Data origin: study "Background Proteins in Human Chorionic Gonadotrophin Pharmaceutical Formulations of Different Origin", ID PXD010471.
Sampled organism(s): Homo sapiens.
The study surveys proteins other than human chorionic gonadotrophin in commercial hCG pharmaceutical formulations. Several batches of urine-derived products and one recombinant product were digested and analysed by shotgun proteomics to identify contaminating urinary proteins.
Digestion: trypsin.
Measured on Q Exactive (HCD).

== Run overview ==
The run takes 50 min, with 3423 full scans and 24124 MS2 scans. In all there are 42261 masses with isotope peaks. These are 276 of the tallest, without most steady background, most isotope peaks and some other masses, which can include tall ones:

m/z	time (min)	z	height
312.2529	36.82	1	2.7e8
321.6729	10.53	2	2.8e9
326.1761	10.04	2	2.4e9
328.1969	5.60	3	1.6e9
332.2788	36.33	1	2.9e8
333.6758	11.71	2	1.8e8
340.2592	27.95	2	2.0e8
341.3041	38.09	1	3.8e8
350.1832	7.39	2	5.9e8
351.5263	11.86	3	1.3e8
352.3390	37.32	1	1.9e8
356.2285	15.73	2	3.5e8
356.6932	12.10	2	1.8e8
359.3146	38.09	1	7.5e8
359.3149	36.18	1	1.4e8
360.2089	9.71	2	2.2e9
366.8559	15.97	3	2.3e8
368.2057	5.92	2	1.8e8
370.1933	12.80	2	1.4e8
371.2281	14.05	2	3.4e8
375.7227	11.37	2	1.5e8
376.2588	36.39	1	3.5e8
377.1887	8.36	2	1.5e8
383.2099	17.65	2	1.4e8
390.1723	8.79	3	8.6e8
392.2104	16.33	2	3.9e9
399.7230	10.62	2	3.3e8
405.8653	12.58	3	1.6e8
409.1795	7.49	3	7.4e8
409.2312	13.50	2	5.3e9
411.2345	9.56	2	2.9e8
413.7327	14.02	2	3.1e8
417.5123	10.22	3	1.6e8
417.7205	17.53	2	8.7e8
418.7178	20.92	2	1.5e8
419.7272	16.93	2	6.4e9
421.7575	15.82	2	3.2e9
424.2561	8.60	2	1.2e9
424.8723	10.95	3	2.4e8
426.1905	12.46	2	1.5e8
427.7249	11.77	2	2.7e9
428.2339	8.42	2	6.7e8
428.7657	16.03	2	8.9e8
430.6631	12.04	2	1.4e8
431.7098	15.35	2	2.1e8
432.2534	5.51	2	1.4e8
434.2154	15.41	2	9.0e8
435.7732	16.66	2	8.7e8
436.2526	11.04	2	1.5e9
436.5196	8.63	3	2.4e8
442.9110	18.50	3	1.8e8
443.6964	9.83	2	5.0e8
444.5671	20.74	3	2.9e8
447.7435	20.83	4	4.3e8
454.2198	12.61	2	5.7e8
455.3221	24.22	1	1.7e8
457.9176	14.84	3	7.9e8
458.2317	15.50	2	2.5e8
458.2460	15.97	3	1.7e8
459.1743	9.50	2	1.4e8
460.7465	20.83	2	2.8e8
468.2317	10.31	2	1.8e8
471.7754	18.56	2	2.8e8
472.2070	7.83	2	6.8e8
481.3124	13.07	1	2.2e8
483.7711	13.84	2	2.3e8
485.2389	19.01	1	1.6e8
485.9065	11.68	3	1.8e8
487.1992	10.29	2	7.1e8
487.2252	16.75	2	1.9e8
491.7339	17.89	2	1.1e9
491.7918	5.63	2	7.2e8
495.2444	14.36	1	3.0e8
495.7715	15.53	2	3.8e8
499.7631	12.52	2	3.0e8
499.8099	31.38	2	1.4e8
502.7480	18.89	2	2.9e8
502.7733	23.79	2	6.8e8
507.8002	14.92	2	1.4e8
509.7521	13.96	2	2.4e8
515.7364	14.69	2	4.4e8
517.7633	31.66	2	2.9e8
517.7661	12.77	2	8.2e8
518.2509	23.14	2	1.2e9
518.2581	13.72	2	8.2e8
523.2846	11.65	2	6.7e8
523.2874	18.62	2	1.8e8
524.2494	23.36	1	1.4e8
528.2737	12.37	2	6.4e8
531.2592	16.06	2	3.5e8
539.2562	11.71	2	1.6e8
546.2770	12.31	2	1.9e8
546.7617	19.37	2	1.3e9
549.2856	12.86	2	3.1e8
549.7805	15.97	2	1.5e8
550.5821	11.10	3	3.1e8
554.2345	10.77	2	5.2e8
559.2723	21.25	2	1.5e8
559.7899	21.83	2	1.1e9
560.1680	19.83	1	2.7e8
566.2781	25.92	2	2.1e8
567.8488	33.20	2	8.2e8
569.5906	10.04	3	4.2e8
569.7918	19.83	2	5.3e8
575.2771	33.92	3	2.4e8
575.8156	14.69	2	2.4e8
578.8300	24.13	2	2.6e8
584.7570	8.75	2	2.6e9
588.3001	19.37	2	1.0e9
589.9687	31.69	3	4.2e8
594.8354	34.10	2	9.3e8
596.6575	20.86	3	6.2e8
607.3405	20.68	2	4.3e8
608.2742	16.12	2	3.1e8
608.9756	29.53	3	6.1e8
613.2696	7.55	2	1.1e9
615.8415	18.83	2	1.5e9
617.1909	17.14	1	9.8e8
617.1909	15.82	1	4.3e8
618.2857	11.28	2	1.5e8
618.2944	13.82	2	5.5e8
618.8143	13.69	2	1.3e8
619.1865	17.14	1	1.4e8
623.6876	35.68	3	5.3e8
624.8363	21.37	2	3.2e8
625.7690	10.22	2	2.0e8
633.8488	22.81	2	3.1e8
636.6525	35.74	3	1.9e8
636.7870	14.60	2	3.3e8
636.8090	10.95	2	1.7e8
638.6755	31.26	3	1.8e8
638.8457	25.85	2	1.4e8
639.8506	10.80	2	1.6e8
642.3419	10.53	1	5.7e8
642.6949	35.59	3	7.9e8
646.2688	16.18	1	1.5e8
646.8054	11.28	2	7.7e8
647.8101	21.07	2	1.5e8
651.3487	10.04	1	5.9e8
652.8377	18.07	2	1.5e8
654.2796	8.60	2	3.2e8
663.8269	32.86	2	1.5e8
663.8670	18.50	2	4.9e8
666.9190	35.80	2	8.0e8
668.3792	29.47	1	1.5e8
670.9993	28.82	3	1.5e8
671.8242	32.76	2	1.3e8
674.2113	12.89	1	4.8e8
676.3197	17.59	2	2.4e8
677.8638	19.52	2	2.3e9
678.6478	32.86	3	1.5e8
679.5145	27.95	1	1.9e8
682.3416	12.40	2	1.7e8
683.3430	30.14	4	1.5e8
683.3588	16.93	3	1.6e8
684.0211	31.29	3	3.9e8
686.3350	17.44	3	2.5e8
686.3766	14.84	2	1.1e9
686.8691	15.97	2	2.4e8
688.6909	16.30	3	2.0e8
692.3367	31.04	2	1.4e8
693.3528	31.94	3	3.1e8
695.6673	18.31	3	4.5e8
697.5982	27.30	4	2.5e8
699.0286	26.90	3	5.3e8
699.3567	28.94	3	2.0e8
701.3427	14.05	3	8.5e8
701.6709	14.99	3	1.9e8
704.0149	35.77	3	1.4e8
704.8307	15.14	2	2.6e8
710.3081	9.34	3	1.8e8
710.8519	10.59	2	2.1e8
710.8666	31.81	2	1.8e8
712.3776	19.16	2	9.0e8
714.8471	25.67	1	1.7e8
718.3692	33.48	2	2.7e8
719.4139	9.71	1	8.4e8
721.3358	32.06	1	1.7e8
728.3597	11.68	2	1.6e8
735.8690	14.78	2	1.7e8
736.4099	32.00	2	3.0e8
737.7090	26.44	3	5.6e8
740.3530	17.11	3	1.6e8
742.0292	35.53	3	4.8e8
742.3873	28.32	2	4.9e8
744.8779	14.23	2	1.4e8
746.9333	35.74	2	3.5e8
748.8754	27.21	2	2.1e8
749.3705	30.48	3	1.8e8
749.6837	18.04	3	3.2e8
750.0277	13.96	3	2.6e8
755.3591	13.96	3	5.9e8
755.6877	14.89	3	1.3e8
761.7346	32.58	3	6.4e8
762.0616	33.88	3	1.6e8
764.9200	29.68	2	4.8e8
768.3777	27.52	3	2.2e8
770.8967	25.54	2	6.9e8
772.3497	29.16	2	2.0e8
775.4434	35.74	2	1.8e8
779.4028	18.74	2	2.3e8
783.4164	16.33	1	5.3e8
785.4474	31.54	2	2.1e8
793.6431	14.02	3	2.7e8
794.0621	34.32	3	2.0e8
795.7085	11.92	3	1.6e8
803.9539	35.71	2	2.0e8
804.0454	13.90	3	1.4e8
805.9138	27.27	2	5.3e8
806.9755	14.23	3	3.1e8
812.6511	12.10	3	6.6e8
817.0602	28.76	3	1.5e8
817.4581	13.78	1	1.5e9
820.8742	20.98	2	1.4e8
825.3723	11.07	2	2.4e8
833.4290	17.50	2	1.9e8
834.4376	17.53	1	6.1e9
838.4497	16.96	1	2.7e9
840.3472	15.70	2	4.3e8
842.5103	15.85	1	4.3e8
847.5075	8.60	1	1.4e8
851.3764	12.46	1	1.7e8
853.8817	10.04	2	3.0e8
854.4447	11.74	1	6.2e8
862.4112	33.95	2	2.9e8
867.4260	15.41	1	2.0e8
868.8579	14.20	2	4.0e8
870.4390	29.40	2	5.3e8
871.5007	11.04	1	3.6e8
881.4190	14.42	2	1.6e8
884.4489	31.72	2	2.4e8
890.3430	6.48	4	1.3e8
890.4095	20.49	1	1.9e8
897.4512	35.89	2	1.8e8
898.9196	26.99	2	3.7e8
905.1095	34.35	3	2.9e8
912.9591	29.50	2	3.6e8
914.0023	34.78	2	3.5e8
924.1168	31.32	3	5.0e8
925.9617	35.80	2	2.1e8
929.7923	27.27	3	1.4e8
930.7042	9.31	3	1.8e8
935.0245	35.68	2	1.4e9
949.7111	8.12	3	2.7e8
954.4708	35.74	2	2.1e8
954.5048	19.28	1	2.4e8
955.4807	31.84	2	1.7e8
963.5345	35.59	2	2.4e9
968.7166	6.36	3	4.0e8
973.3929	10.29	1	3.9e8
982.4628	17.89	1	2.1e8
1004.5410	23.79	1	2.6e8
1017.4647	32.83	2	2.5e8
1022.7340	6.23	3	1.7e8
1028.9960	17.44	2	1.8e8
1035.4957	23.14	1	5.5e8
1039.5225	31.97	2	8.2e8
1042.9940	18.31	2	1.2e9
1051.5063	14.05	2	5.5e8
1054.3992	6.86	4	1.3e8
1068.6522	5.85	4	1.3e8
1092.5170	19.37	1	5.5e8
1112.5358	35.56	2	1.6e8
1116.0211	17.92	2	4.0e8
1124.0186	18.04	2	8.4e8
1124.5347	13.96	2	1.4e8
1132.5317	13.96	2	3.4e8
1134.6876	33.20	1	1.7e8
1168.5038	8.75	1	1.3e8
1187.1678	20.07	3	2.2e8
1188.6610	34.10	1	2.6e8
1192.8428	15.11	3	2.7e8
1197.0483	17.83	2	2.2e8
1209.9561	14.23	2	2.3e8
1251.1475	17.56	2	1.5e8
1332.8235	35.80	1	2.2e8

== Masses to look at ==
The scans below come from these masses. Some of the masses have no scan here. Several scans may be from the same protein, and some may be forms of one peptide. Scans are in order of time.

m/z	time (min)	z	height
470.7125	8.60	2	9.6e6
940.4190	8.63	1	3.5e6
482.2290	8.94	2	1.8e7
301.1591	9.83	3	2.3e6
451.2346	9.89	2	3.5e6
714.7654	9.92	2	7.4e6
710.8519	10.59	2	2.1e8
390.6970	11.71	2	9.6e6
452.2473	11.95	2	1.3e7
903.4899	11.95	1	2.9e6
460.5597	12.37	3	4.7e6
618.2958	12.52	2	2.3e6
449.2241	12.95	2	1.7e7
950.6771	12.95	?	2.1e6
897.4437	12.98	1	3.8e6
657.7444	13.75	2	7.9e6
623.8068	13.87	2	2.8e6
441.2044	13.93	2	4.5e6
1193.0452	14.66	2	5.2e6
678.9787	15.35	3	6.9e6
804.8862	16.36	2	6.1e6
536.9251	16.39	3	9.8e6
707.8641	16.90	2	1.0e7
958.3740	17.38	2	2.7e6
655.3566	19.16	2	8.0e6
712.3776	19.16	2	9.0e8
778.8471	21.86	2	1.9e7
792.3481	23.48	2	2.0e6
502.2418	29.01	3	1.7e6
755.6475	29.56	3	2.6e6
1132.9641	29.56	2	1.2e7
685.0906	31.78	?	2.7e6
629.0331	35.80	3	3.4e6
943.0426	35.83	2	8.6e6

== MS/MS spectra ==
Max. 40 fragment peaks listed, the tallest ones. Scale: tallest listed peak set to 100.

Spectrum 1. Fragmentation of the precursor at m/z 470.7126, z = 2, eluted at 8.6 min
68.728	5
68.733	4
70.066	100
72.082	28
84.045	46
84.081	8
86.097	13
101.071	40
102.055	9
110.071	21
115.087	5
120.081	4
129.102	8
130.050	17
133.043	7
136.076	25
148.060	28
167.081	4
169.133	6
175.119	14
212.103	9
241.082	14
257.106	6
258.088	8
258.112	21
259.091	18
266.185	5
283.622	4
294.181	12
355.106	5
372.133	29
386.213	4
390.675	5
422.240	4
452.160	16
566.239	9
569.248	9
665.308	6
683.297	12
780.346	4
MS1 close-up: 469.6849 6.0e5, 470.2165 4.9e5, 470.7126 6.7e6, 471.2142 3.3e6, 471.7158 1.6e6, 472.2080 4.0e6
Interpretation: C(+57.02)PNPPVQE (0.99)
Source protein: Apolipoprotein D (APOD, P05090)
Ion assignments:
68.728	5	none
68.733	4	none
70.066	100	imm. P
72.082	28	imm. V
84.045	46	imm. E-H2O
84.081	8	none
86.097	13	none
101.071	40	imm. Q
102.055	9	imm. E
110.071	21	none
115.087	5	none
120.081	4	none
129.102	8	none
130.050	17	y1-H2O
133.043	7	a1
136.076	25	none
148.060	28	y1
167.081	4	none
169.133	6	none
175.119	14	none
212.103	9	int PN
241.082	14	none
257.106	6	none
258.088	8	b2
258.112	21	y2-H2O
259.091	18	y2-NH3
266.185	5	none
283.622	4	none
294.181	12	int PPV
355.106	5	b3-NH3
372.133	29	b3
386.213	4	none
390.675	5	none
422.240	4	int PPVQ
452.160	16	b4-NH3
566.239	9	b5
569.248	9	none
665.308	6	b6
683.297	12	none
780.346	4	none

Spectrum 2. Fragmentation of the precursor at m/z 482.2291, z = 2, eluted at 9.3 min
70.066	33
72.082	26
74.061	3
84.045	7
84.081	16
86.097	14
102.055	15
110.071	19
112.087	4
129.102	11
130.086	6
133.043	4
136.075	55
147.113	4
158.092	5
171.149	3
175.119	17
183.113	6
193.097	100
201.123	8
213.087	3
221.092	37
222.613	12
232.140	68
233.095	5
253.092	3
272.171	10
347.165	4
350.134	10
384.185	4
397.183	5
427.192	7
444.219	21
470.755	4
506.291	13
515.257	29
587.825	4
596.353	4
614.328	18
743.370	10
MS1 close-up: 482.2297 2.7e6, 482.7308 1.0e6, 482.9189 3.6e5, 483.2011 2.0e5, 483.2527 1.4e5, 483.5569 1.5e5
Interpretation: GYEVAPDGR (0.99)
Source protein: Fibrillin-1 (FBN1, P35555)
Ion assignments:
70.066	33	imm. P
72.082	26	imm. V
74.061	3	none
84.045	7	imm. E-H2O
84.081	16	none
86.097	14	none
102.055	15	imm. E
110.071	19	none
112.087	4	imm. R-NH3
129.102	11	none
130.086	6	none
133.043	4	none
136.075	55	imm. Y
147.113	4	none
158.092	5	y1-NH3
171.149	3	none
175.119	17	y1
183.113	6	none
193.097	100	a2
201.123	8	none
213.087	3	int PD
221.092	37	b2
222.613	12	y4 2+
232.140	68	y2
233.095	5	none
253.092	3	none
272.171	10	none
347.165	4	y3
350.134	10	b3
384.185	4	none
397.183	5	none
427.192	7	y4-NH3
444.219	21	y4
470.755	4	none
506.291	13	none
515.257	29	y5
587.825	4	none
596.353	4	none
614.328	18	y6
743.370	10	y7

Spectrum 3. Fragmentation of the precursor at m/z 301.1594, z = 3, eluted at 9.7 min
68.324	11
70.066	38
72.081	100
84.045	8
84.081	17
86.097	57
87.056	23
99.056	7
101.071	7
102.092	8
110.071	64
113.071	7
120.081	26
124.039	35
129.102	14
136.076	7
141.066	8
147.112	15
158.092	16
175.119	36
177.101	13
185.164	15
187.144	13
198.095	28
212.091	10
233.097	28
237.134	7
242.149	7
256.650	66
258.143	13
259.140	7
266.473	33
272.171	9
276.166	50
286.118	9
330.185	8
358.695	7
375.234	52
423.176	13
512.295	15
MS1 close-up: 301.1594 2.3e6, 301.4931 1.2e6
Interpretation: NAGFHVTR (0.99)
Source protein: Fibrillin-1 (FBN1, P35555)
Ion assignments:
68.324	11	none
70.066	38	none
72.081	100	imm. V
84.045	8	none
84.081	17	none
86.097	57	none
87.056	23	a1
99.056	7	none
101.071	7	none
102.092	8	none
110.071	64	imm. H
113.071	7	none
120.081	26	imm. F
124.039	35	none
129.102	14	none
136.076	7	none
141.066	8	none
147.112	15	none
158.092	16	a2
175.119	36	y1
177.101	13	none
185.164	15	none
187.144	13	none
198.095	28	none
212.091	10	none
233.097	28	none
237.134	7	int HV
242.149	7	none
256.650	66	y4 2+
258.143	13	none
259.140	7	y2-NH3
266.473	33	none
272.171	9	none
276.166	50	y2
286.118	9	none
330.185	8	y5 2+
358.695	7	y6 2+
375.234	52	y3
423.176	13	none
512.295	15	y4

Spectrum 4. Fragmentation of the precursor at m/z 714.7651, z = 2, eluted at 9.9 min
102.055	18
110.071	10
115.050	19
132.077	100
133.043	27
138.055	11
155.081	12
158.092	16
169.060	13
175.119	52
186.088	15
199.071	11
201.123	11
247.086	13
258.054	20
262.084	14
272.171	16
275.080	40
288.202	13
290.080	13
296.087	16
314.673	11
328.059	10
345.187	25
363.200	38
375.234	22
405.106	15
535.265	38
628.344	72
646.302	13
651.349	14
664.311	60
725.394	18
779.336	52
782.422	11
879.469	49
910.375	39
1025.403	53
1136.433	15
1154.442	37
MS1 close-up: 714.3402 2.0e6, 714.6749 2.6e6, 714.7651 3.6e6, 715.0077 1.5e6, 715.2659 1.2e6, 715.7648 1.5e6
Interpretation: NC(+57.02)EDMDEC(+57.02)SIR (0.99)
Source protein: Fibrillin-1 (FBN1, P35555)
Ion assignments:
102.055	18	imm. E
110.071	10	none
115.050	19	none
132.077	100	none
133.043	27	imm. C(cam)
138.055	11	none
155.081	12	none
158.092	16	y1-NH3
169.060	13	none
175.119	52	y1
186.088	15	none
199.071	11	none
201.123	11	int SI
247.086	13	a2
258.054	20	b2-NH3
262.084	14	int C(+57.02)E-CO
272.171	16	none
275.080	40	b2
288.202	13	y2
290.080	13	int C(+57.02)E
296.087	16	none
314.673	11	none
328.059	10	none
345.187	25	none
363.200	38	none
375.234	22	y3
405.106	15	int C(+57.02)ED
535.265	38	y4
628.344	72	none
646.302	13	y5-H2O
651.349	14	none
664.311	60	y5
725.394	18	none
779.336	52	y6
782.422	11	none
879.469	49	none
910.375	39	y7
1025.403	53	y8
1136.433	15	y9-H2O
1154.442	37	y9

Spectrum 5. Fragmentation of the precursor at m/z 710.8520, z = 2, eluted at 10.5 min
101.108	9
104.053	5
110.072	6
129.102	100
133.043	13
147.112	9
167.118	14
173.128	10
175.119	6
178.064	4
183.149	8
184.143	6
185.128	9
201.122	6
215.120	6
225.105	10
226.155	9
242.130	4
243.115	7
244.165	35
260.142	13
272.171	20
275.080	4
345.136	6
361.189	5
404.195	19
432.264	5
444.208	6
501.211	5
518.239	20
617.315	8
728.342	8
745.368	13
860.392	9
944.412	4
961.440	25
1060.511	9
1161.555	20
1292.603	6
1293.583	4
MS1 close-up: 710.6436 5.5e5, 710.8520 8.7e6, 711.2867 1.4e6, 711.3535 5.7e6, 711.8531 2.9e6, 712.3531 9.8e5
Interpretation: KMTVTDQVNC(+57.02)PK (0.99)
Source protein: Apolipoprotein D (APOD, P05090)
Ion assignments:
101.108	9	a1
104.053	5	imm. M
110.072	6	none
129.102	100	y1-H2O
133.043	13	imm. C(cam)
147.112	9	y1
167.118	14	none
173.128	10	int TV-CO
175.119	6	none
178.064	4	none
183.149	8	none
184.143	6	none
185.128	9	none
201.122	6	int TV
215.120	6	none
225.105	10	none
226.155	9	y2-H2O
242.130	4	b2-H2O
243.115	7	b2-NH3
244.165	35	y2
260.142	13	b2
272.171	20	none
275.080	4	int NC(+57.02)
345.136	6	none
361.189	5	b3
404.195	19	y3
432.264	5	none
444.208	6	int VTDQ
501.211	5	y4-NH3
518.239	20	y4
617.315	8	y5
728.342	8	y6-NH3
745.368	13	y6
860.392	9	y7
944.412	4	y8-NH3
961.440	25	y8
1060.511	9	y9
1161.555	20	y10
1292.603	6	y11
1293.583	4	none

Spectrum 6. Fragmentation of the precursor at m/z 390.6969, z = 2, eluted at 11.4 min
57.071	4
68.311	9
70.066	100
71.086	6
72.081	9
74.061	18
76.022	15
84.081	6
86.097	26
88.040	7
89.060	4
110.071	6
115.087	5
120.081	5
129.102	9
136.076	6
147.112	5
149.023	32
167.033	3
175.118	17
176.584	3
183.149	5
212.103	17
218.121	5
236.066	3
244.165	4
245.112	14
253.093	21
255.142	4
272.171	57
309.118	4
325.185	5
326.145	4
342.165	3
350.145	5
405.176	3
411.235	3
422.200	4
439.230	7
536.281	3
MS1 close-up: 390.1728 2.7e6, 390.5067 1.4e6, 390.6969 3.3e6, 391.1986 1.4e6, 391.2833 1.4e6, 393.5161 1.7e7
Interpretation: NPNLPPE (0.45); alternatively another sequence or form (0.55)
Source protein: Apolipoprotein D (APOD, P05090) (or a close relative), if the peptide is right
Ion assignments:
57.071	4	none
68.311	9	none
70.066	100	imm. P
71.086	6	none
72.081	9	none
74.061	18	none
76.022	15	none
84.081	6	none
86.097	26	imm. L/I
88.040	7	none
89.060	4	none
110.071	6	none
115.087	5	none
120.081	5	none
129.102	9	none
136.076	6	none
147.112	5	none
149.023	32	none
167.033	3	none
175.118	17	none
176.584	3	none
183.149	5	none
212.103	17	b2
218.121	5	none
236.066	3	none
244.165	4	none
245.112	14	y2
253.093	21	none
255.142	4	none
272.171	57	none
309.118	4	b3-NH3
325.185	5	int PNL
326.145	4	b3
342.165	3	y3
350.145	5	none
405.176	3	none
411.235	3	a4
422.200	4	b4-NH3
439.230	7	b4
536.281	3	b5

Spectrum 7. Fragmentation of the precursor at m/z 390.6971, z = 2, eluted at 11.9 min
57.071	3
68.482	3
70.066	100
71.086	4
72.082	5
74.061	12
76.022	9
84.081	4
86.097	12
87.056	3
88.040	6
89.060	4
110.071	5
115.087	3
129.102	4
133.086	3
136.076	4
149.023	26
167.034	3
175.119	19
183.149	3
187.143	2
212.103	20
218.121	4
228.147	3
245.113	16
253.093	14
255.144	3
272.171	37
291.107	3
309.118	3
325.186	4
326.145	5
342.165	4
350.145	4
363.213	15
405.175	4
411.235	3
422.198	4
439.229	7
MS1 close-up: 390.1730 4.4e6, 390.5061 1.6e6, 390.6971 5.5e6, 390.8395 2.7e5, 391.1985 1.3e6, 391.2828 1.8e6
Interpretation: NPNLPPE (0.90)
Source protein: Apolipoprotein D (APOD, P05090) (or a close relative)
Ion assignments:
57.071	3	none
68.482	3	none
70.066	100	imm. P
71.086	4	none
72.082	5	none
74.061	12	none
76.022	9	none
84.081	4	none
86.097	12	imm. L/I
87.056	3	a1
88.040	6	none
89.060	4	none
110.071	5	none
115.087	3	none
129.102	4	none
133.086	3	none
136.076	4	none
149.023	26	none
167.034	3	none
175.119	19	none
183.149	3	none
187.143	2	none
212.103	20	b2
218.121	4	none
228.147	3	none
245.113	16	y2
253.093	14	none
255.144	3	none
272.171	37	none
291.107	3	none
309.118	3	b3-NH3
325.186	4	int PNL
326.145	5	b3
342.165	4	y3
350.145	4	none
363.213	15	none
405.175	4	none
411.235	3	a4
422.198	4	b4-NH3
439.229	7	b4

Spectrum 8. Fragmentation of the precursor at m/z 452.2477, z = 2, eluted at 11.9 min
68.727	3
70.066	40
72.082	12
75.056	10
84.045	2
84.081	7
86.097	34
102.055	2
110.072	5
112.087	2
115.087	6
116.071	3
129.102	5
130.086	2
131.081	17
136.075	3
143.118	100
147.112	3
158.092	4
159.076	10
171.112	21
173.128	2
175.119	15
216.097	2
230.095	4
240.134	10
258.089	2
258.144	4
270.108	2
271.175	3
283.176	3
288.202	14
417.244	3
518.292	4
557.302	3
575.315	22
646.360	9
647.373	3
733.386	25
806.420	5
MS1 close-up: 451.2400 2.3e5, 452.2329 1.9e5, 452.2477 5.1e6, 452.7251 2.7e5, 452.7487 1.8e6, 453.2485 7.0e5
Interpretation: GISAGTELR (0.99)
Source protein: Matrilin-4 (MATN4, O95460)
Ion assignments:
68.727	3	none
70.066	40	none
72.082	12	none
75.056	10	none
84.045	2	imm. E-H2O
84.081	7	none
86.097	34	imm. L/I
102.055	2	imm. E
110.072	5	none
112.087	2	imm. R-NH3
115.087	6	none
116.071	3	none
129.102	5	none
130.086	2	none
131.081	17	int SA-CO
136.075	3	none
143.118	100	a2
147.112	3	none
158.092	4	y1-NH3
159.076	10	int SA
171.112	21	b2
173.128	2	none
175.119	15	y1
216.097	2	int SAG
230.095	4	none
240.134	10	b3-H2O
258.089	2	none
258.144	4	b3
270.108	2	none
271.175	3	y2-NH3
283.176	3	none
288.202	14	y2
417.244	3	y3
518.292	4	y4
557.302	3	y5-H2O
575.315	22	y5
646.360	9	none
647.373	3	none
733.386	25	y7
806.420	5	none

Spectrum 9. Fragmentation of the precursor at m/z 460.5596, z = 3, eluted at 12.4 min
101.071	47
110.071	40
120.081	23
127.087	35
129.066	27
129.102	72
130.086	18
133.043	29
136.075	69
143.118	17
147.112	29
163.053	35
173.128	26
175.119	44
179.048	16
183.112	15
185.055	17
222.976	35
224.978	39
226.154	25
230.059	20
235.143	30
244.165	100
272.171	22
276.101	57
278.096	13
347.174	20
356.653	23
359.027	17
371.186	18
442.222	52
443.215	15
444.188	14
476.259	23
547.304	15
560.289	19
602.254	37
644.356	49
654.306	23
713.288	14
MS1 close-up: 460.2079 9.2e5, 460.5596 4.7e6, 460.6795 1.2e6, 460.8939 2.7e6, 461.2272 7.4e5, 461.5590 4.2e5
Interpretation: KM(+15.99)TVTDQVNCPK (0.90)
Source protein: Apolipoprotein D (APOD, P05090)
Ion assignments:
101.071	47	imm. Q
110.071	40	none
120.081	23	none
127.087	35	none
129.066	27	none
129.102	72	y1-H2O
130.086	18	y1-NH3
133.043	29	none
136.075	69	none
143.118	17	none
147.112	29	y1
163.053	35	none
173.128	26	none
175.119	44	none
179.048	16	none
183.112	15	none
185.055	17	none
222.976	35	none
224.978	39	none
226.154	25	y2-H2O
230.059	20	none
235.143	30	none
244.165	100	y2
272.171	22	none
276.101	57	none
278.096	13	none
347.174	20	y3
356.653	23	none
359.027	17	none
371.186	18	none
442.222	52	none
443.215	15	none
444.188	14	y4-NH3
476.259	23	b4
547.304	15	none
560.289	19	y5
602.254	37	none
644.356	49	none
654.306	23	none
713.288	14	none

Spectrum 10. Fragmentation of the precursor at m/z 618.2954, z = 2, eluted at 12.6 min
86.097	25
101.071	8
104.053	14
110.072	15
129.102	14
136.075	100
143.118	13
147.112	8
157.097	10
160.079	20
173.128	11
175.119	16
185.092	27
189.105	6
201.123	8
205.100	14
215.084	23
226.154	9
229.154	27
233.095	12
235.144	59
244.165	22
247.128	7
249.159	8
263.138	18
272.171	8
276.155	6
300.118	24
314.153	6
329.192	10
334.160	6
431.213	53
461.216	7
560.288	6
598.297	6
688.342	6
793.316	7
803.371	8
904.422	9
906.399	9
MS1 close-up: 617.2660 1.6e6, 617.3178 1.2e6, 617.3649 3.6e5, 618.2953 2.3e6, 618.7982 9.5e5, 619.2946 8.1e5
Relative to scan 9, the neutral mass is about 144.08 Da lighter. Shared peaks include that scan's y1, y2 and y5.
Interpretation: MTVTDQVNCPK (0.99)
Source protein: Apolipoprotein D (APOD, P05090)
Ion assignments:
86.097	25	none
101.071	8	imm. Q
104.053	14	imm. M
110.072	15	none
129.102	14	y1-H2O
136.075	100	none
143.118	13	none
147.112	8	y1
157.097	10	none
160.079	20	none
173.128	11	none
175.119	16	none
185.092	27	none
189.105	6	none
201.123	8	none
205.100	14	a2
215.084	23	b2-H2O
226.154	9	y2-H2O
229.154	27	none
233.095	12	b2
235.144	59	none
244.165	22	y2
247.128	7	none
249.159	8	none
263.138	18	none
272.171	8	none
276.155	6	none
300.118	24	none
314.153	6	b3-H2O
329.192	10	none
334.160	6	none
431.213	53	none
461.216	7	y4
560.288	6	y5
598.297	6	none
688.342	6	y6
793.316	7	none
803.371	8	y7
904.422	9	y8
906.399	9	none

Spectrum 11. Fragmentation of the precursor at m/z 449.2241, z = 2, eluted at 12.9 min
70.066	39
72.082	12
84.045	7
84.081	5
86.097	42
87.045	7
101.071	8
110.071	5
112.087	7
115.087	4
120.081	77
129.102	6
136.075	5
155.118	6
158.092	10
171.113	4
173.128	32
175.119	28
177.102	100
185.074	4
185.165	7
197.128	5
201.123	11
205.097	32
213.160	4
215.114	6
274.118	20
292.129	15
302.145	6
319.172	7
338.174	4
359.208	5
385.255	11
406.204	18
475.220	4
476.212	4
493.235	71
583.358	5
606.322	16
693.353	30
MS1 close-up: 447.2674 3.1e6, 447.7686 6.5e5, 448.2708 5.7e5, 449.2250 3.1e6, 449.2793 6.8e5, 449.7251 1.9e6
Interpretation: GFSLSSSGR (0.99)
Source protein: Fibrillin-1 (FBN1, P35555)
Ion assignments:
70.066	39	none
72.082	12	none
84.045	7	none
84.081	5	none
86.097	42	imm. L/I
87.045	7	none
101.071	8	none
110.071	5	none
112.087	7	imm. R-NH3
115.087	4	none
120.081	77	imm. F
129.102	6	none
136.075	5	none
155.118	6	none
158.092	10	y1-NH3
171.113	4	none
173.128	32	int SL-CO
175.119	28	y1
177.102	100	a2
185.074	4	none
185.165	7	none
197.128	5	none
201.123	11	int SL
205.097	32	b2
213.160	4	none
215.114	6	y2-NH3
274.118	20	b3-H2O
292.129	15	b3
302.145	6	y3-NH3
319.172	7	y3
338.174	4	y7-H2O 2+
359.208	5	none
385.255	11	none
406.204	18	y4
475.220	4	y5-H2O
476.212	4	y5-NH3
493.235	71	y5
583.358	5	none
606.322	16	y6
693.353	30	y7

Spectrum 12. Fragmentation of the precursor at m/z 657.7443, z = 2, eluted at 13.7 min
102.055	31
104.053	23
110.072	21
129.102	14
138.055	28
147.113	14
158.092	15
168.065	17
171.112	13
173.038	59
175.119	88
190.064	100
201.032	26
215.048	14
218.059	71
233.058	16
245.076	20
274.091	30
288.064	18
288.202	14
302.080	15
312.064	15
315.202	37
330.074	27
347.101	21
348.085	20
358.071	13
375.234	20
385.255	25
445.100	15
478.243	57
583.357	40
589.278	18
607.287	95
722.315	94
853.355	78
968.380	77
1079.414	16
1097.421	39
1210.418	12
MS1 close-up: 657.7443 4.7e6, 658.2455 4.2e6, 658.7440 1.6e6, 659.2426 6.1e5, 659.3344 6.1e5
Compared with scan 4, the neutral mass is about 114.04 Da lighter. Shared peaks include scan 4's y1, y2 and y3.
Interpretation: NCEDMDECSIR (0.99)
Source protein: Fibrillin-1 (FBN1, P35555)
Ion assignments:
102.055	31	imm. E
104.053	23	imm. M
110.072	21	none
129.102	14	none
138.055	28	none
147.113	14	none
158.092	15	y1-NH3
168.065	17	none
171.112	13	none
173.038	59	none
175.119	88	y1
190.064	100	a2
201.032	26	b2-NH3
215.048	14	int CE-H2O
218.059	71	b2
233.058	16	int CE
245.076	20	int ED
274.091	30	none
288.064	18	none
288.202	14	y2
302.080	15	none
312.064	15	none
315.202	37	none
330.074	27	b3-NH3
347.101	21	b3
348.085	20	int CED
358.071	13	none
375.234	20	y3
385.255	25	none
445.100	15	b4-NH3
478.243	57	y4
583.357	40	none
589.278	18	y5-H2O
607.287	95	y5
722.315	94	y6
853.355	78	y7
968.380	77	y8
1079.414	16	y9-H2O
1097.421	39	y9
1210.418	12	none

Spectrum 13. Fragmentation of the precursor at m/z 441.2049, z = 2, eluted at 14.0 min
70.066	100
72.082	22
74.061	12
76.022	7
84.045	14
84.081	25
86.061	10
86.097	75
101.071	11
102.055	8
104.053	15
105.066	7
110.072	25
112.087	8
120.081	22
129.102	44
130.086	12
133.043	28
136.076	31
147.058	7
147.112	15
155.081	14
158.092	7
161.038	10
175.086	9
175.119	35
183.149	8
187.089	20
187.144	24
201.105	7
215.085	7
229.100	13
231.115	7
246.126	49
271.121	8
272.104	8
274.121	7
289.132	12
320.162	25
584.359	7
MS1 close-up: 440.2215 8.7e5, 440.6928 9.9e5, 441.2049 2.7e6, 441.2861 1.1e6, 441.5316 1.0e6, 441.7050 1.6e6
Interpretation: not identified

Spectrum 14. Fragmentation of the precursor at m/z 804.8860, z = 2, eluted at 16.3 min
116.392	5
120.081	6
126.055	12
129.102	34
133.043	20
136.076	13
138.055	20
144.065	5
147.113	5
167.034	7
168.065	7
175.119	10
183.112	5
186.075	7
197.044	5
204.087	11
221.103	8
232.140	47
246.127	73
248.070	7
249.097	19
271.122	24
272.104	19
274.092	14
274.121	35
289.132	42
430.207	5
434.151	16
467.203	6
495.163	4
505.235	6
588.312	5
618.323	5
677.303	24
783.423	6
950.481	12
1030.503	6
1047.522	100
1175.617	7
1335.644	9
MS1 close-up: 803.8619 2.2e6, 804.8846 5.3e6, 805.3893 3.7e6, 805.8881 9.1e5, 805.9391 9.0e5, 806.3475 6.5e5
Interpretation: C(+57.02)IC(+57.02)KPGFQLASDGR (0.99)
Source protein: Fibrillin-1 (FBN1, P35555)
Ion assignments:
116.392	5	none
120.081	6	imm. F
126.055	12	none
129.102	34	none
133.043	20	a1
136.076	13	none
138.055	20	none
144.065	5	none
147.113	5	none
167.034	7	none
168.065	7	none
175.119	10	y1
183.112	5	none
186.075	7	none
197.044	5	none
204.087	11	none
221.103	8	none
232.140	47	y2
246.127	73	a2
248.070	7	none
249.097	19	none
271.122	24	none
272.104	19	none
274.092	14	none
274.121	35	b2
289.132	42	int C(+57.02)K
430.207	5	int PGFQ
434.151	16	b3
467.203	6	none
495.163	4	none
505.235	6	y5
588.312	5	y11 2+
618.323	5	y6
677.303	24	none
783.423	6	none
950.481	12	none
1030.503	6	y10-NH3
1047.522	100	y10
1175.617	7	y11
1335.644	9	y12

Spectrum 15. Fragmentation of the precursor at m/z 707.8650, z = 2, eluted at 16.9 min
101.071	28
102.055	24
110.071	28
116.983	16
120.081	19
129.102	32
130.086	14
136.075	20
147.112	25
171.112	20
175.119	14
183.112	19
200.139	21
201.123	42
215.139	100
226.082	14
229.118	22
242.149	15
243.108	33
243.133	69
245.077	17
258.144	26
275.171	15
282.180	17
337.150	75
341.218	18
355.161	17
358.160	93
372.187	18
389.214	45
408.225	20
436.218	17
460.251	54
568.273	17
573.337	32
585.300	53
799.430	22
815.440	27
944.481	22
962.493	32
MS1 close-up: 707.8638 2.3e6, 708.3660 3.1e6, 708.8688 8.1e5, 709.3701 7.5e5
Interpretation: LEDLENQLANQK (0.99)
Source protein: Matrilin-4 (MATN4, O95460)
Ion assignments:
101.071	28	imm. Q
102.055	24	imm. E
110.071	28	none
116.983	16	none
120.081	19	none
129.102	32	y1-H2O
130.086	14	y1-NH3
136.075	20	none
147.112	25	y1
171.112	20	none
175.119	14	none
183.112	19	none
200.139	21	none
201.123	42	int DL-CO
215.139	100	a2
226.082	14	none
229.118	22	int DL
242.149	15	int QL
243.108	33	int NQ
243.133	69	b2
245.077	17	int ED
258.144	26	y2-NH3
275.171	15	y2
282.180	17	none
337.150	75	none
341.218	18	none
355.161	17	none
358.160	93	b3
372.187	18	y3-NH3
389.214	45	y3
408.225	20	y7 2+
436.218	17	none
460.251	54	y4
568.273	17	none
573.337	32	y5
585.300	53	none
799.430	22	none
815.440	27	y7
944.481	22	y8
962.493	32	none

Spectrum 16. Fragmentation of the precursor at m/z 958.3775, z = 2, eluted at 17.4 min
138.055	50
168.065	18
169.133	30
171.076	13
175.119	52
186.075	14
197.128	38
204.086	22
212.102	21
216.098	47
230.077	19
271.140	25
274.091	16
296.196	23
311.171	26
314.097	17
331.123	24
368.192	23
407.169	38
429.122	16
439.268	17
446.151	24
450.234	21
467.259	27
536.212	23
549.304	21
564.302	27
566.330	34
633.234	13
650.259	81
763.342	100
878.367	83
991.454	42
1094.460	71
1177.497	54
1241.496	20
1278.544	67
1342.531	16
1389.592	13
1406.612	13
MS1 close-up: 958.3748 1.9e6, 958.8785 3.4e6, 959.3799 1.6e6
Interpretation: TNDDQTM(+15.99)CLDINECER (0.99)
Source protein: Fibrillin-1 (FBN1, P35555)
Ion assignments:
138.055	50	none
168.065	18	none
169.133	30	none
171.076	13	none
175.119	52	y1
186.075	14	none
197.128	38	none
204.086	22	none
212.102	21	none
216.098	47	b2
230.077	19	int ND
271.140	25	none
274.091	16	none
296.196	23	none
311.171	26	none
314.097	17	b3-NH3
331.123	24	b3
368.192	23	none
407.169	38	y3
429.122	16	b4-NH3
439.268	17	none
446.151	24	b4
450.234	21	none
467.259	27	none
536.212	23	y4
549.304	21	none
564.302	27	none
566.330	34	none
633.234	13	y5-NH3
650.259	81	y5
763.342	100	y6
878.367	83	y7
991.454	42	y8
1094.460	71	y9
1177.497	54	y10-CH4SO
1241.496	20	y10
1278.544	67	y11-CH4SO
1342.531	16	y11
1389.592	13	none
1406.612	13	none

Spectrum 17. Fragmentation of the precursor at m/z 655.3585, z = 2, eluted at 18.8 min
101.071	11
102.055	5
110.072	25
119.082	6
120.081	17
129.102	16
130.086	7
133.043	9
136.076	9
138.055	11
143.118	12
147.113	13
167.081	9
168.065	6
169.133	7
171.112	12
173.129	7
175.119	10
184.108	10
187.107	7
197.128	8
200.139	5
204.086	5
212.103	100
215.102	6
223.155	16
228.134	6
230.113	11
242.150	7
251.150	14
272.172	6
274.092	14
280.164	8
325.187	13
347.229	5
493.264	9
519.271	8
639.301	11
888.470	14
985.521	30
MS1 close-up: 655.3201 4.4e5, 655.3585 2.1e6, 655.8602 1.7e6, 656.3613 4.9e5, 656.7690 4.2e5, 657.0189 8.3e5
Interpretation: PNLPPETVDSLK (0.85); alternatively another sequence or form (0.15)
Source protein: Apolipoprotein D (APOD, P05090)
Ion assignments:
101.071	11	none
102.055	5	imm. E
110.072	25	none
119.082	6	none
120.081	17	none
129.102	16	y1-H2O
130.086	7	y1-NH3
133.043	9	none
136.076	9	none
138.055	11	none
143.118	12	none
147.113	13	y1
167.081	9	none
168.065	6	none
169.133	7	none
171.112	12	none
173.129	7	none
175.119	10	none
184.108	10	a2
187.107	7	none
197.128	8	none
200.139	5	none
204.086	5	none
212.103	100	b2
215.102	6	none
223.155	16	none
228.134	6	none
230.113	11	none
242.150	7	none
251.150	14	none
272.172	6	none
274.092	14	none
280.164	8	none
325.187	13	b3
347.229	5	y3
493.264	9	y9 2+
519.271	8	none
639.301	11	int PPETVD
888.470	14	y8
985.521	30	y9

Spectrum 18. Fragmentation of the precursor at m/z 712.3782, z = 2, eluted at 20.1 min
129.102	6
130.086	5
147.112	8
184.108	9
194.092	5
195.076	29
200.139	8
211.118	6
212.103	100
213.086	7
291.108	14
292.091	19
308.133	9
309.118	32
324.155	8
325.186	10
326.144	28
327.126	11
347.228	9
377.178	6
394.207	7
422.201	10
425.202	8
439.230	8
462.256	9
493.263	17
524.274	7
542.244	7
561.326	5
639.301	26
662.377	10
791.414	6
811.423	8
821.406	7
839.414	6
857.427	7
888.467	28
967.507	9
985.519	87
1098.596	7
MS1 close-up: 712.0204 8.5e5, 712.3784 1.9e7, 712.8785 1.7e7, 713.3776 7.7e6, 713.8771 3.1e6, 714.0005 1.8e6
Against scan 17, the neutral mass is about 114.04 Da heavier. The two peak together, so the shorter may have broken off the longer in the ion source. Shared peaks include scan 17's y1, y3, y8, y9 and y9 2+. Moved by the same mass: scan 17's b2 to 326.144 (b3 here), b3 to 439.230 (b4 here).
Interpretation: NPNLPPETVDSLK (0.99)
Source protein: Apolipoprotein D (APOD, P05090)
Ion assignments:
129.102	6	y1-H2O
130.086	5	y1-NH3
147.112	8	y1
184.108	9	a2
194.092	5	b2-H2O
195.076	29	b2-NH3
200.139	8	none
211.118	6	none
212.103	100	b2
213.086	7	none
291.108	14	none
292.091	19	none
308.133	9	b3-H2O
309.118	32	b3-NH3
324.155	8	int PPE
325.186	10	int PNL
326.144	28	b3
327.126	11	none
347.228	9	y3
377.178	6	none
394.207	7	none
422.201	10	b4-NH3
425.202	8	int PPET
439.230	8	b4
462.256	9	y4
493.263	17	y9 2+
524.274	7	int PPETV
542.244	7	int PETVD
561.326	5	y5
639.301	26	int PPETVD
662.377	10	y6
791.414	6	y7
811.423	8	none
821.406	7	none
839.414	6	none
857.427	7	none
888.467	28	y8
967.507	9	y9-H2O
985.519	87	y9
1098.596	7	y10

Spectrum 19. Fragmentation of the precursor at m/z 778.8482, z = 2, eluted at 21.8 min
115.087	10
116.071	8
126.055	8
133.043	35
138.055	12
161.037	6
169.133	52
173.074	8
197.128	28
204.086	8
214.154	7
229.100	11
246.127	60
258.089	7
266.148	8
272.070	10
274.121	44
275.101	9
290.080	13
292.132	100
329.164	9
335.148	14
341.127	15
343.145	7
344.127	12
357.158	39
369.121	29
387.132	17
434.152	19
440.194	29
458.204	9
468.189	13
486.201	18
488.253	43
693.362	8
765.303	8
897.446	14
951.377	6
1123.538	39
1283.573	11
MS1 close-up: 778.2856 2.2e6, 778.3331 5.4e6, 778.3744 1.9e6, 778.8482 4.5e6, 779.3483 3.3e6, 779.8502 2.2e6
Interpretation: C(+57.02)LC(+57.02)PEGFSLSSSGR (0.90)
Source protein: Fibrillin-1 (FBN1, P35555)
Ion assignments:
115.087	10	none
116.071	8	none
126.055	8	none
133.043	35	a1
138.055	12	none
161.037	6	none
169.133	52	none
173.074	8	none
197.128	28	none
204.086	8	none
214.154	7	none
229.100	11	none
246.127	60	a2
258.089	7	none
266.148	8	none
272.070	10	none
274.121	44	b2
275.101	9	none
290.080	13	none
292.132	100	int GFS
329.164	9	none
335.148	14	none
341.127	15	none
343.145	7	none
344.127	12	none
357.158	39	none
369.121	29	int C(+57.02)PE-H2O
387.132	17	int C(+57.02)PE
434.152	19	b3
440.194	29	none
458.204	9	none
468.189	13	none
486.201	18	none
488.253	43	none
693.362	8	y7
765.303	8	none
897.446	14	y9
951.377	6	b8
1123.538	39	y11
1283.573	11	y12

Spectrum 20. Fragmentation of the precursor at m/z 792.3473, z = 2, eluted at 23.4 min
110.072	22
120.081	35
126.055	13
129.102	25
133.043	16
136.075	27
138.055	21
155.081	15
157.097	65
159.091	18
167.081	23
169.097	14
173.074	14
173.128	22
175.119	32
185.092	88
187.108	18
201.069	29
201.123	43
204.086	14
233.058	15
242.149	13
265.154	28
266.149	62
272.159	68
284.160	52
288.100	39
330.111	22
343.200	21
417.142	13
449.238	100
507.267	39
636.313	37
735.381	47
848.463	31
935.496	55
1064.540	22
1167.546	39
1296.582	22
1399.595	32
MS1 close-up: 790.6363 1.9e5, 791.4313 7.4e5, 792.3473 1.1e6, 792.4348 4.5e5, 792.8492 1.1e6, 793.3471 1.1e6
Interpretation: SPCECESLVEFQGR (0.99)
Source protein: Matrilin-4 (MATN4, O95460)
Ion assignments:
110.072	22	none
120.081	35	imm. F
126.055	13	none
129.102	25	none
133.043	16	none
136.075	27	none
138.055	21	none
155.081	15	none
157.097	65	a2
159.091	18	none
167.081	23	b2-H2O
169.097	14	none
173.074	14	int PC-CO
173.128	22	int SL-CO
175.119	32	y1
185.092	88	b2
187.108	18	none
201.069	29	int PC
201.123	43	int SL
204.086	14	none
233.058	15	int CE
242.149	13	none
265.154	28	none
266.149	62	none
272.159	68	none
284.160	52	none
288.100	39	b3
330.111	22	int PCE
343.200	21	none
417.142	13	b4
449.238	100	none
507.267	39	y4
636.313	37	y5
735.381	47	y6
848.463	31	y7
935.496	55	y8
1064.540	22	y9
1167.546	39	y10
1296.582	22	y11
1399.595	32	y12

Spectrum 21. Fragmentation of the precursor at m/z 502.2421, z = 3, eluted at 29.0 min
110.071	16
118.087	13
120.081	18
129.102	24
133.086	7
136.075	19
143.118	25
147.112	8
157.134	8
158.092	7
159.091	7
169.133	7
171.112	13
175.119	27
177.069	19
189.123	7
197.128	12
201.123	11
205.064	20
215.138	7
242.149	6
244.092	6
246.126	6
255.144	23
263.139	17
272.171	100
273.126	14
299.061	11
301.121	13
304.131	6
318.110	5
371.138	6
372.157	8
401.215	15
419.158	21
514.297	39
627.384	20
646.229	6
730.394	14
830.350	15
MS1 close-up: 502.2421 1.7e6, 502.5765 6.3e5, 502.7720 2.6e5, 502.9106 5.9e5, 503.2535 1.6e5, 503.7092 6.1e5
Interpretation: TCVDINECLLEPR (0.99)
Source protein: Fibrillin-1 (FBN1, P35555)
Ion assignments:
110.071	16	none
118.087	13	none
120.081	18	none
129.102	24	none
133.086	7	none
136.075	19	none
143.118	25	none
147.112	8	none
157.134	8	none
158.092	7	y1-NH3
159.091	7	none
169.133	7	none
171.112	13	none
175.119	27	y1
177.069	19	a2
189.123	7	none
197.128	12	none
201.123	11	none
205.064	20	b2
215.138	7	none
242.149	6	none
244.092	6	int NE
246.126	6	none
255.144	23	y2-NH3
263.139	17	none
272.171	100	y2
273.126	14	none
299.061	11	none
301.121	13	none
304.131	6	b3
318.110	5	int CVD
371.138	6	none
372.157	8	none
401.215	15	y3
419.158	21	b4
514.297	39	y4
627.384	20	y5
646.229	6	none
730.394	14	y6
830.350	15	none

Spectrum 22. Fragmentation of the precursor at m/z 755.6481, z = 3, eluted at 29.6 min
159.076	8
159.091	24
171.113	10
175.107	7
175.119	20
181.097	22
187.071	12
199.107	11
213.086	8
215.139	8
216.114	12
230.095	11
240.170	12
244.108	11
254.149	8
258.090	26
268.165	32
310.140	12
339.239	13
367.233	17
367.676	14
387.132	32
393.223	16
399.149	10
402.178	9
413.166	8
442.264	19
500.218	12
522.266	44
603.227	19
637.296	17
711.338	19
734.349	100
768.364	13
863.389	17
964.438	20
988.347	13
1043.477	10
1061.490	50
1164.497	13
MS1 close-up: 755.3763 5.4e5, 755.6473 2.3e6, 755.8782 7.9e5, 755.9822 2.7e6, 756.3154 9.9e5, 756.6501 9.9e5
Interpretation: EGWGDPC(+57.02)ELC(+57.02)PTEPDEAFR (0.99)
Source protein: Fibrillin-1 (FBN1, P35555)
Ion assignments:
159.076	8	a2
159.091	24	imm. W
171.113	10	int PT-CO
175.107	7	none
175.119	20	y1
181.097	22	int PT-H2O
187.071	12	b2
199.107	11	int PT
213.086	8	int DP
215.139	8	none
216.114	12	int GW-CO
230.095	11	int PC(+57.02)-CO
240.170	12	none
244.108	11	int GW
254.149	8	none
258.090	26	int PC(+57.02)
268.165	32	none
310.140	12	y5-H2O 2+
339.239	13	none
367.233	17	none
367.676	14	y6 2+
387.132	32	int PC(+57.02)E
393.223	16	y3
399.149	10	none
402.178	9	none
413.166	8	int PDEA
442.264	19	none
500.218	12	int PC(+57.02)EL
522.266	44	y4
603.227	19	none
637.296	17	y5
711.338	19	none
734.349	100	y6
768.364	13	none
863.389	17	y7
964.438	20	y8
988.347	13	none
1043.477	10	y9-H2O
1061.490	50	y9
1164.497	13	none

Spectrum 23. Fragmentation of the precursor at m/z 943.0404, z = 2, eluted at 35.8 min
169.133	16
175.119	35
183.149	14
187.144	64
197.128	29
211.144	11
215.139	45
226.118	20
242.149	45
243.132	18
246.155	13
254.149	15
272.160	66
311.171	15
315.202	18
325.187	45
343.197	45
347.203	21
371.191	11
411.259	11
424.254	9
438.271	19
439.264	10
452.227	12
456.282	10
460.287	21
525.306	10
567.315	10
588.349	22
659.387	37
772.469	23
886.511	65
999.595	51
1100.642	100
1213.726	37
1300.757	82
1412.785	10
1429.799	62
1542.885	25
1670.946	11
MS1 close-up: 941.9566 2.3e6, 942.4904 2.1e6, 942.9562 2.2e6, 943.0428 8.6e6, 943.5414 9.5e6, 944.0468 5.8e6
Interpretation: TLGALESLTLNLAQLTAR (0.99)
Source protein: Matrilin-4 (MATN4, O95460)
Ion assignments:
169.133	16	none
175.119	35	y1
183.149	14	none
187.144	64	a2
197.128	29	b2-H2O
211.144	11	none
215.139	45	b2
226.118	20	none
242.149	45	int QL
243.132	18	int LE
246.155	13	y2
254.149	15	b3-H2O
272.160	66	b3
311.171	15	none
315.202	18	a4
325.187	45	b4-H2O
343.197	45	b4
347.203	21	y3
371.191	11	int GALE
411.259	11	none
424.254	9	none
438.271	19	b5-H2O
439.264	10	none
452.227	12	none
456.282	10	b5
460.287	21	y4
525.306	10	none
567.315	10	b6-H2O
588.349	22	y5
659.387	37	y6
772.469	23	y7
886.511	65	y8
999.595	51	y9
1100.642	100	y10
1213.726	37	y11
1300.757	82	y12
1412.785	10	y13-NH3
1429.799	62	y13
1542.885	25	y14
1670.946	11	y16

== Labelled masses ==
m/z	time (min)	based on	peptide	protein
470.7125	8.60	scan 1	C(+57.02)PNPPVQE	APOD
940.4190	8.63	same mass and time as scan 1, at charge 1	C(+57.02)PNPPVQE	APOD
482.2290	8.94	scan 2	GYEVAPDGR	FBN1
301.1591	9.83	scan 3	NAGFHVTR	FBN1
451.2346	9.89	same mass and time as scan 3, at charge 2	NAGFHVTR	FBN1
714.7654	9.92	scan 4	NC(+57.02)EDMDEC(+57.02)SIR	FBN1
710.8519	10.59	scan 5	KMTVTDQVNC(+57.02)PK	APOD
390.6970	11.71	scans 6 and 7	NPNLPPE	APOD (or a close relative)
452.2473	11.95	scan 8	GISAGTELR	MATN4
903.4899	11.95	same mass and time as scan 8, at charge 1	GISAGTELR	MATN4
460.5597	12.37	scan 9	KM(+15.99)TVTDQVNCPK	APOD
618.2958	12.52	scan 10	MTVTDQVNCPK	APOD
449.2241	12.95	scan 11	GFSLSSSGR	FBN1
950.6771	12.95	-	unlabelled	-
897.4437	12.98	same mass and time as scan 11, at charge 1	GFSLSSSGR	FBN1
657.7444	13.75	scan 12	NCEDMDECSIR	FBN1
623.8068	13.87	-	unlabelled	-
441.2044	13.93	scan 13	unlabelled	-
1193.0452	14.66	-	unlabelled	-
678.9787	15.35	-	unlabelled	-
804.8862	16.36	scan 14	C(+57.02)IC(+57.02)KPGFQLASDGR	FBN1
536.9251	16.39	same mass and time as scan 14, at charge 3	C(+57.02)IC(+57.02)KPGFQLASDGR	FBN1
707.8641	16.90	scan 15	LEDLENQLANQK	MATN4
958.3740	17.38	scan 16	TNDDQTM(+15.99)CLDINECER	FBN1
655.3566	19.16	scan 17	PNLPPETVDSLK	APOD
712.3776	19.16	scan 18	NPNLPPETVDSLK	APOD
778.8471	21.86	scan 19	C(+57.02)LC(+57.02)PEGFSLSSSGR	FBN1
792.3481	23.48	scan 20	SPCECESLVEFQGR	MATN4
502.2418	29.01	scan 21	TCVDINECLLEPR	FBN1
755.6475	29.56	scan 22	EGWGDPC(+57.02)ELC(+57.02)PTEPDEAFR	FBN1
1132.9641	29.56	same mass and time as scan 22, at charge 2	EGWGDPC(+57.02)ELC(+57.02)PTEPDEAFR	FBN1
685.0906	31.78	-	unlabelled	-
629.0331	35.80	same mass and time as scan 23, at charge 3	TLGALESLTLNLAQLTAR	MATN4
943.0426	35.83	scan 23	TLGALESLTLNLAQLTAR	MATN4

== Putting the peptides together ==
- Scans 1, 5, 7, 9, 10, 17 and 18: 6 peptides of Apolipoprotein D (APOD, P05090). These scans cover residues 28-35, 152-164 and 176-187 of its 189 residues. 1 of the peptides could also come from a close relative. Scan 6 may belong here too.
- Scans 2, 3, 4, 11, 12, 14, 16, 19, 21 and 22: 9 peptides of Fibrillin-1 (FBN1, P35555). These scans cover residues 558-565, 569-579, 596-609, 1882-1897, 1961-1982, 2038-2051 and 2090-2108 of its 2871 residues.
- Scans 8, 15, 20 and 23: 4 peptides of Matrilin-4 (MATN4, O95460). These scans cover residues 570-622 of its 622 residues.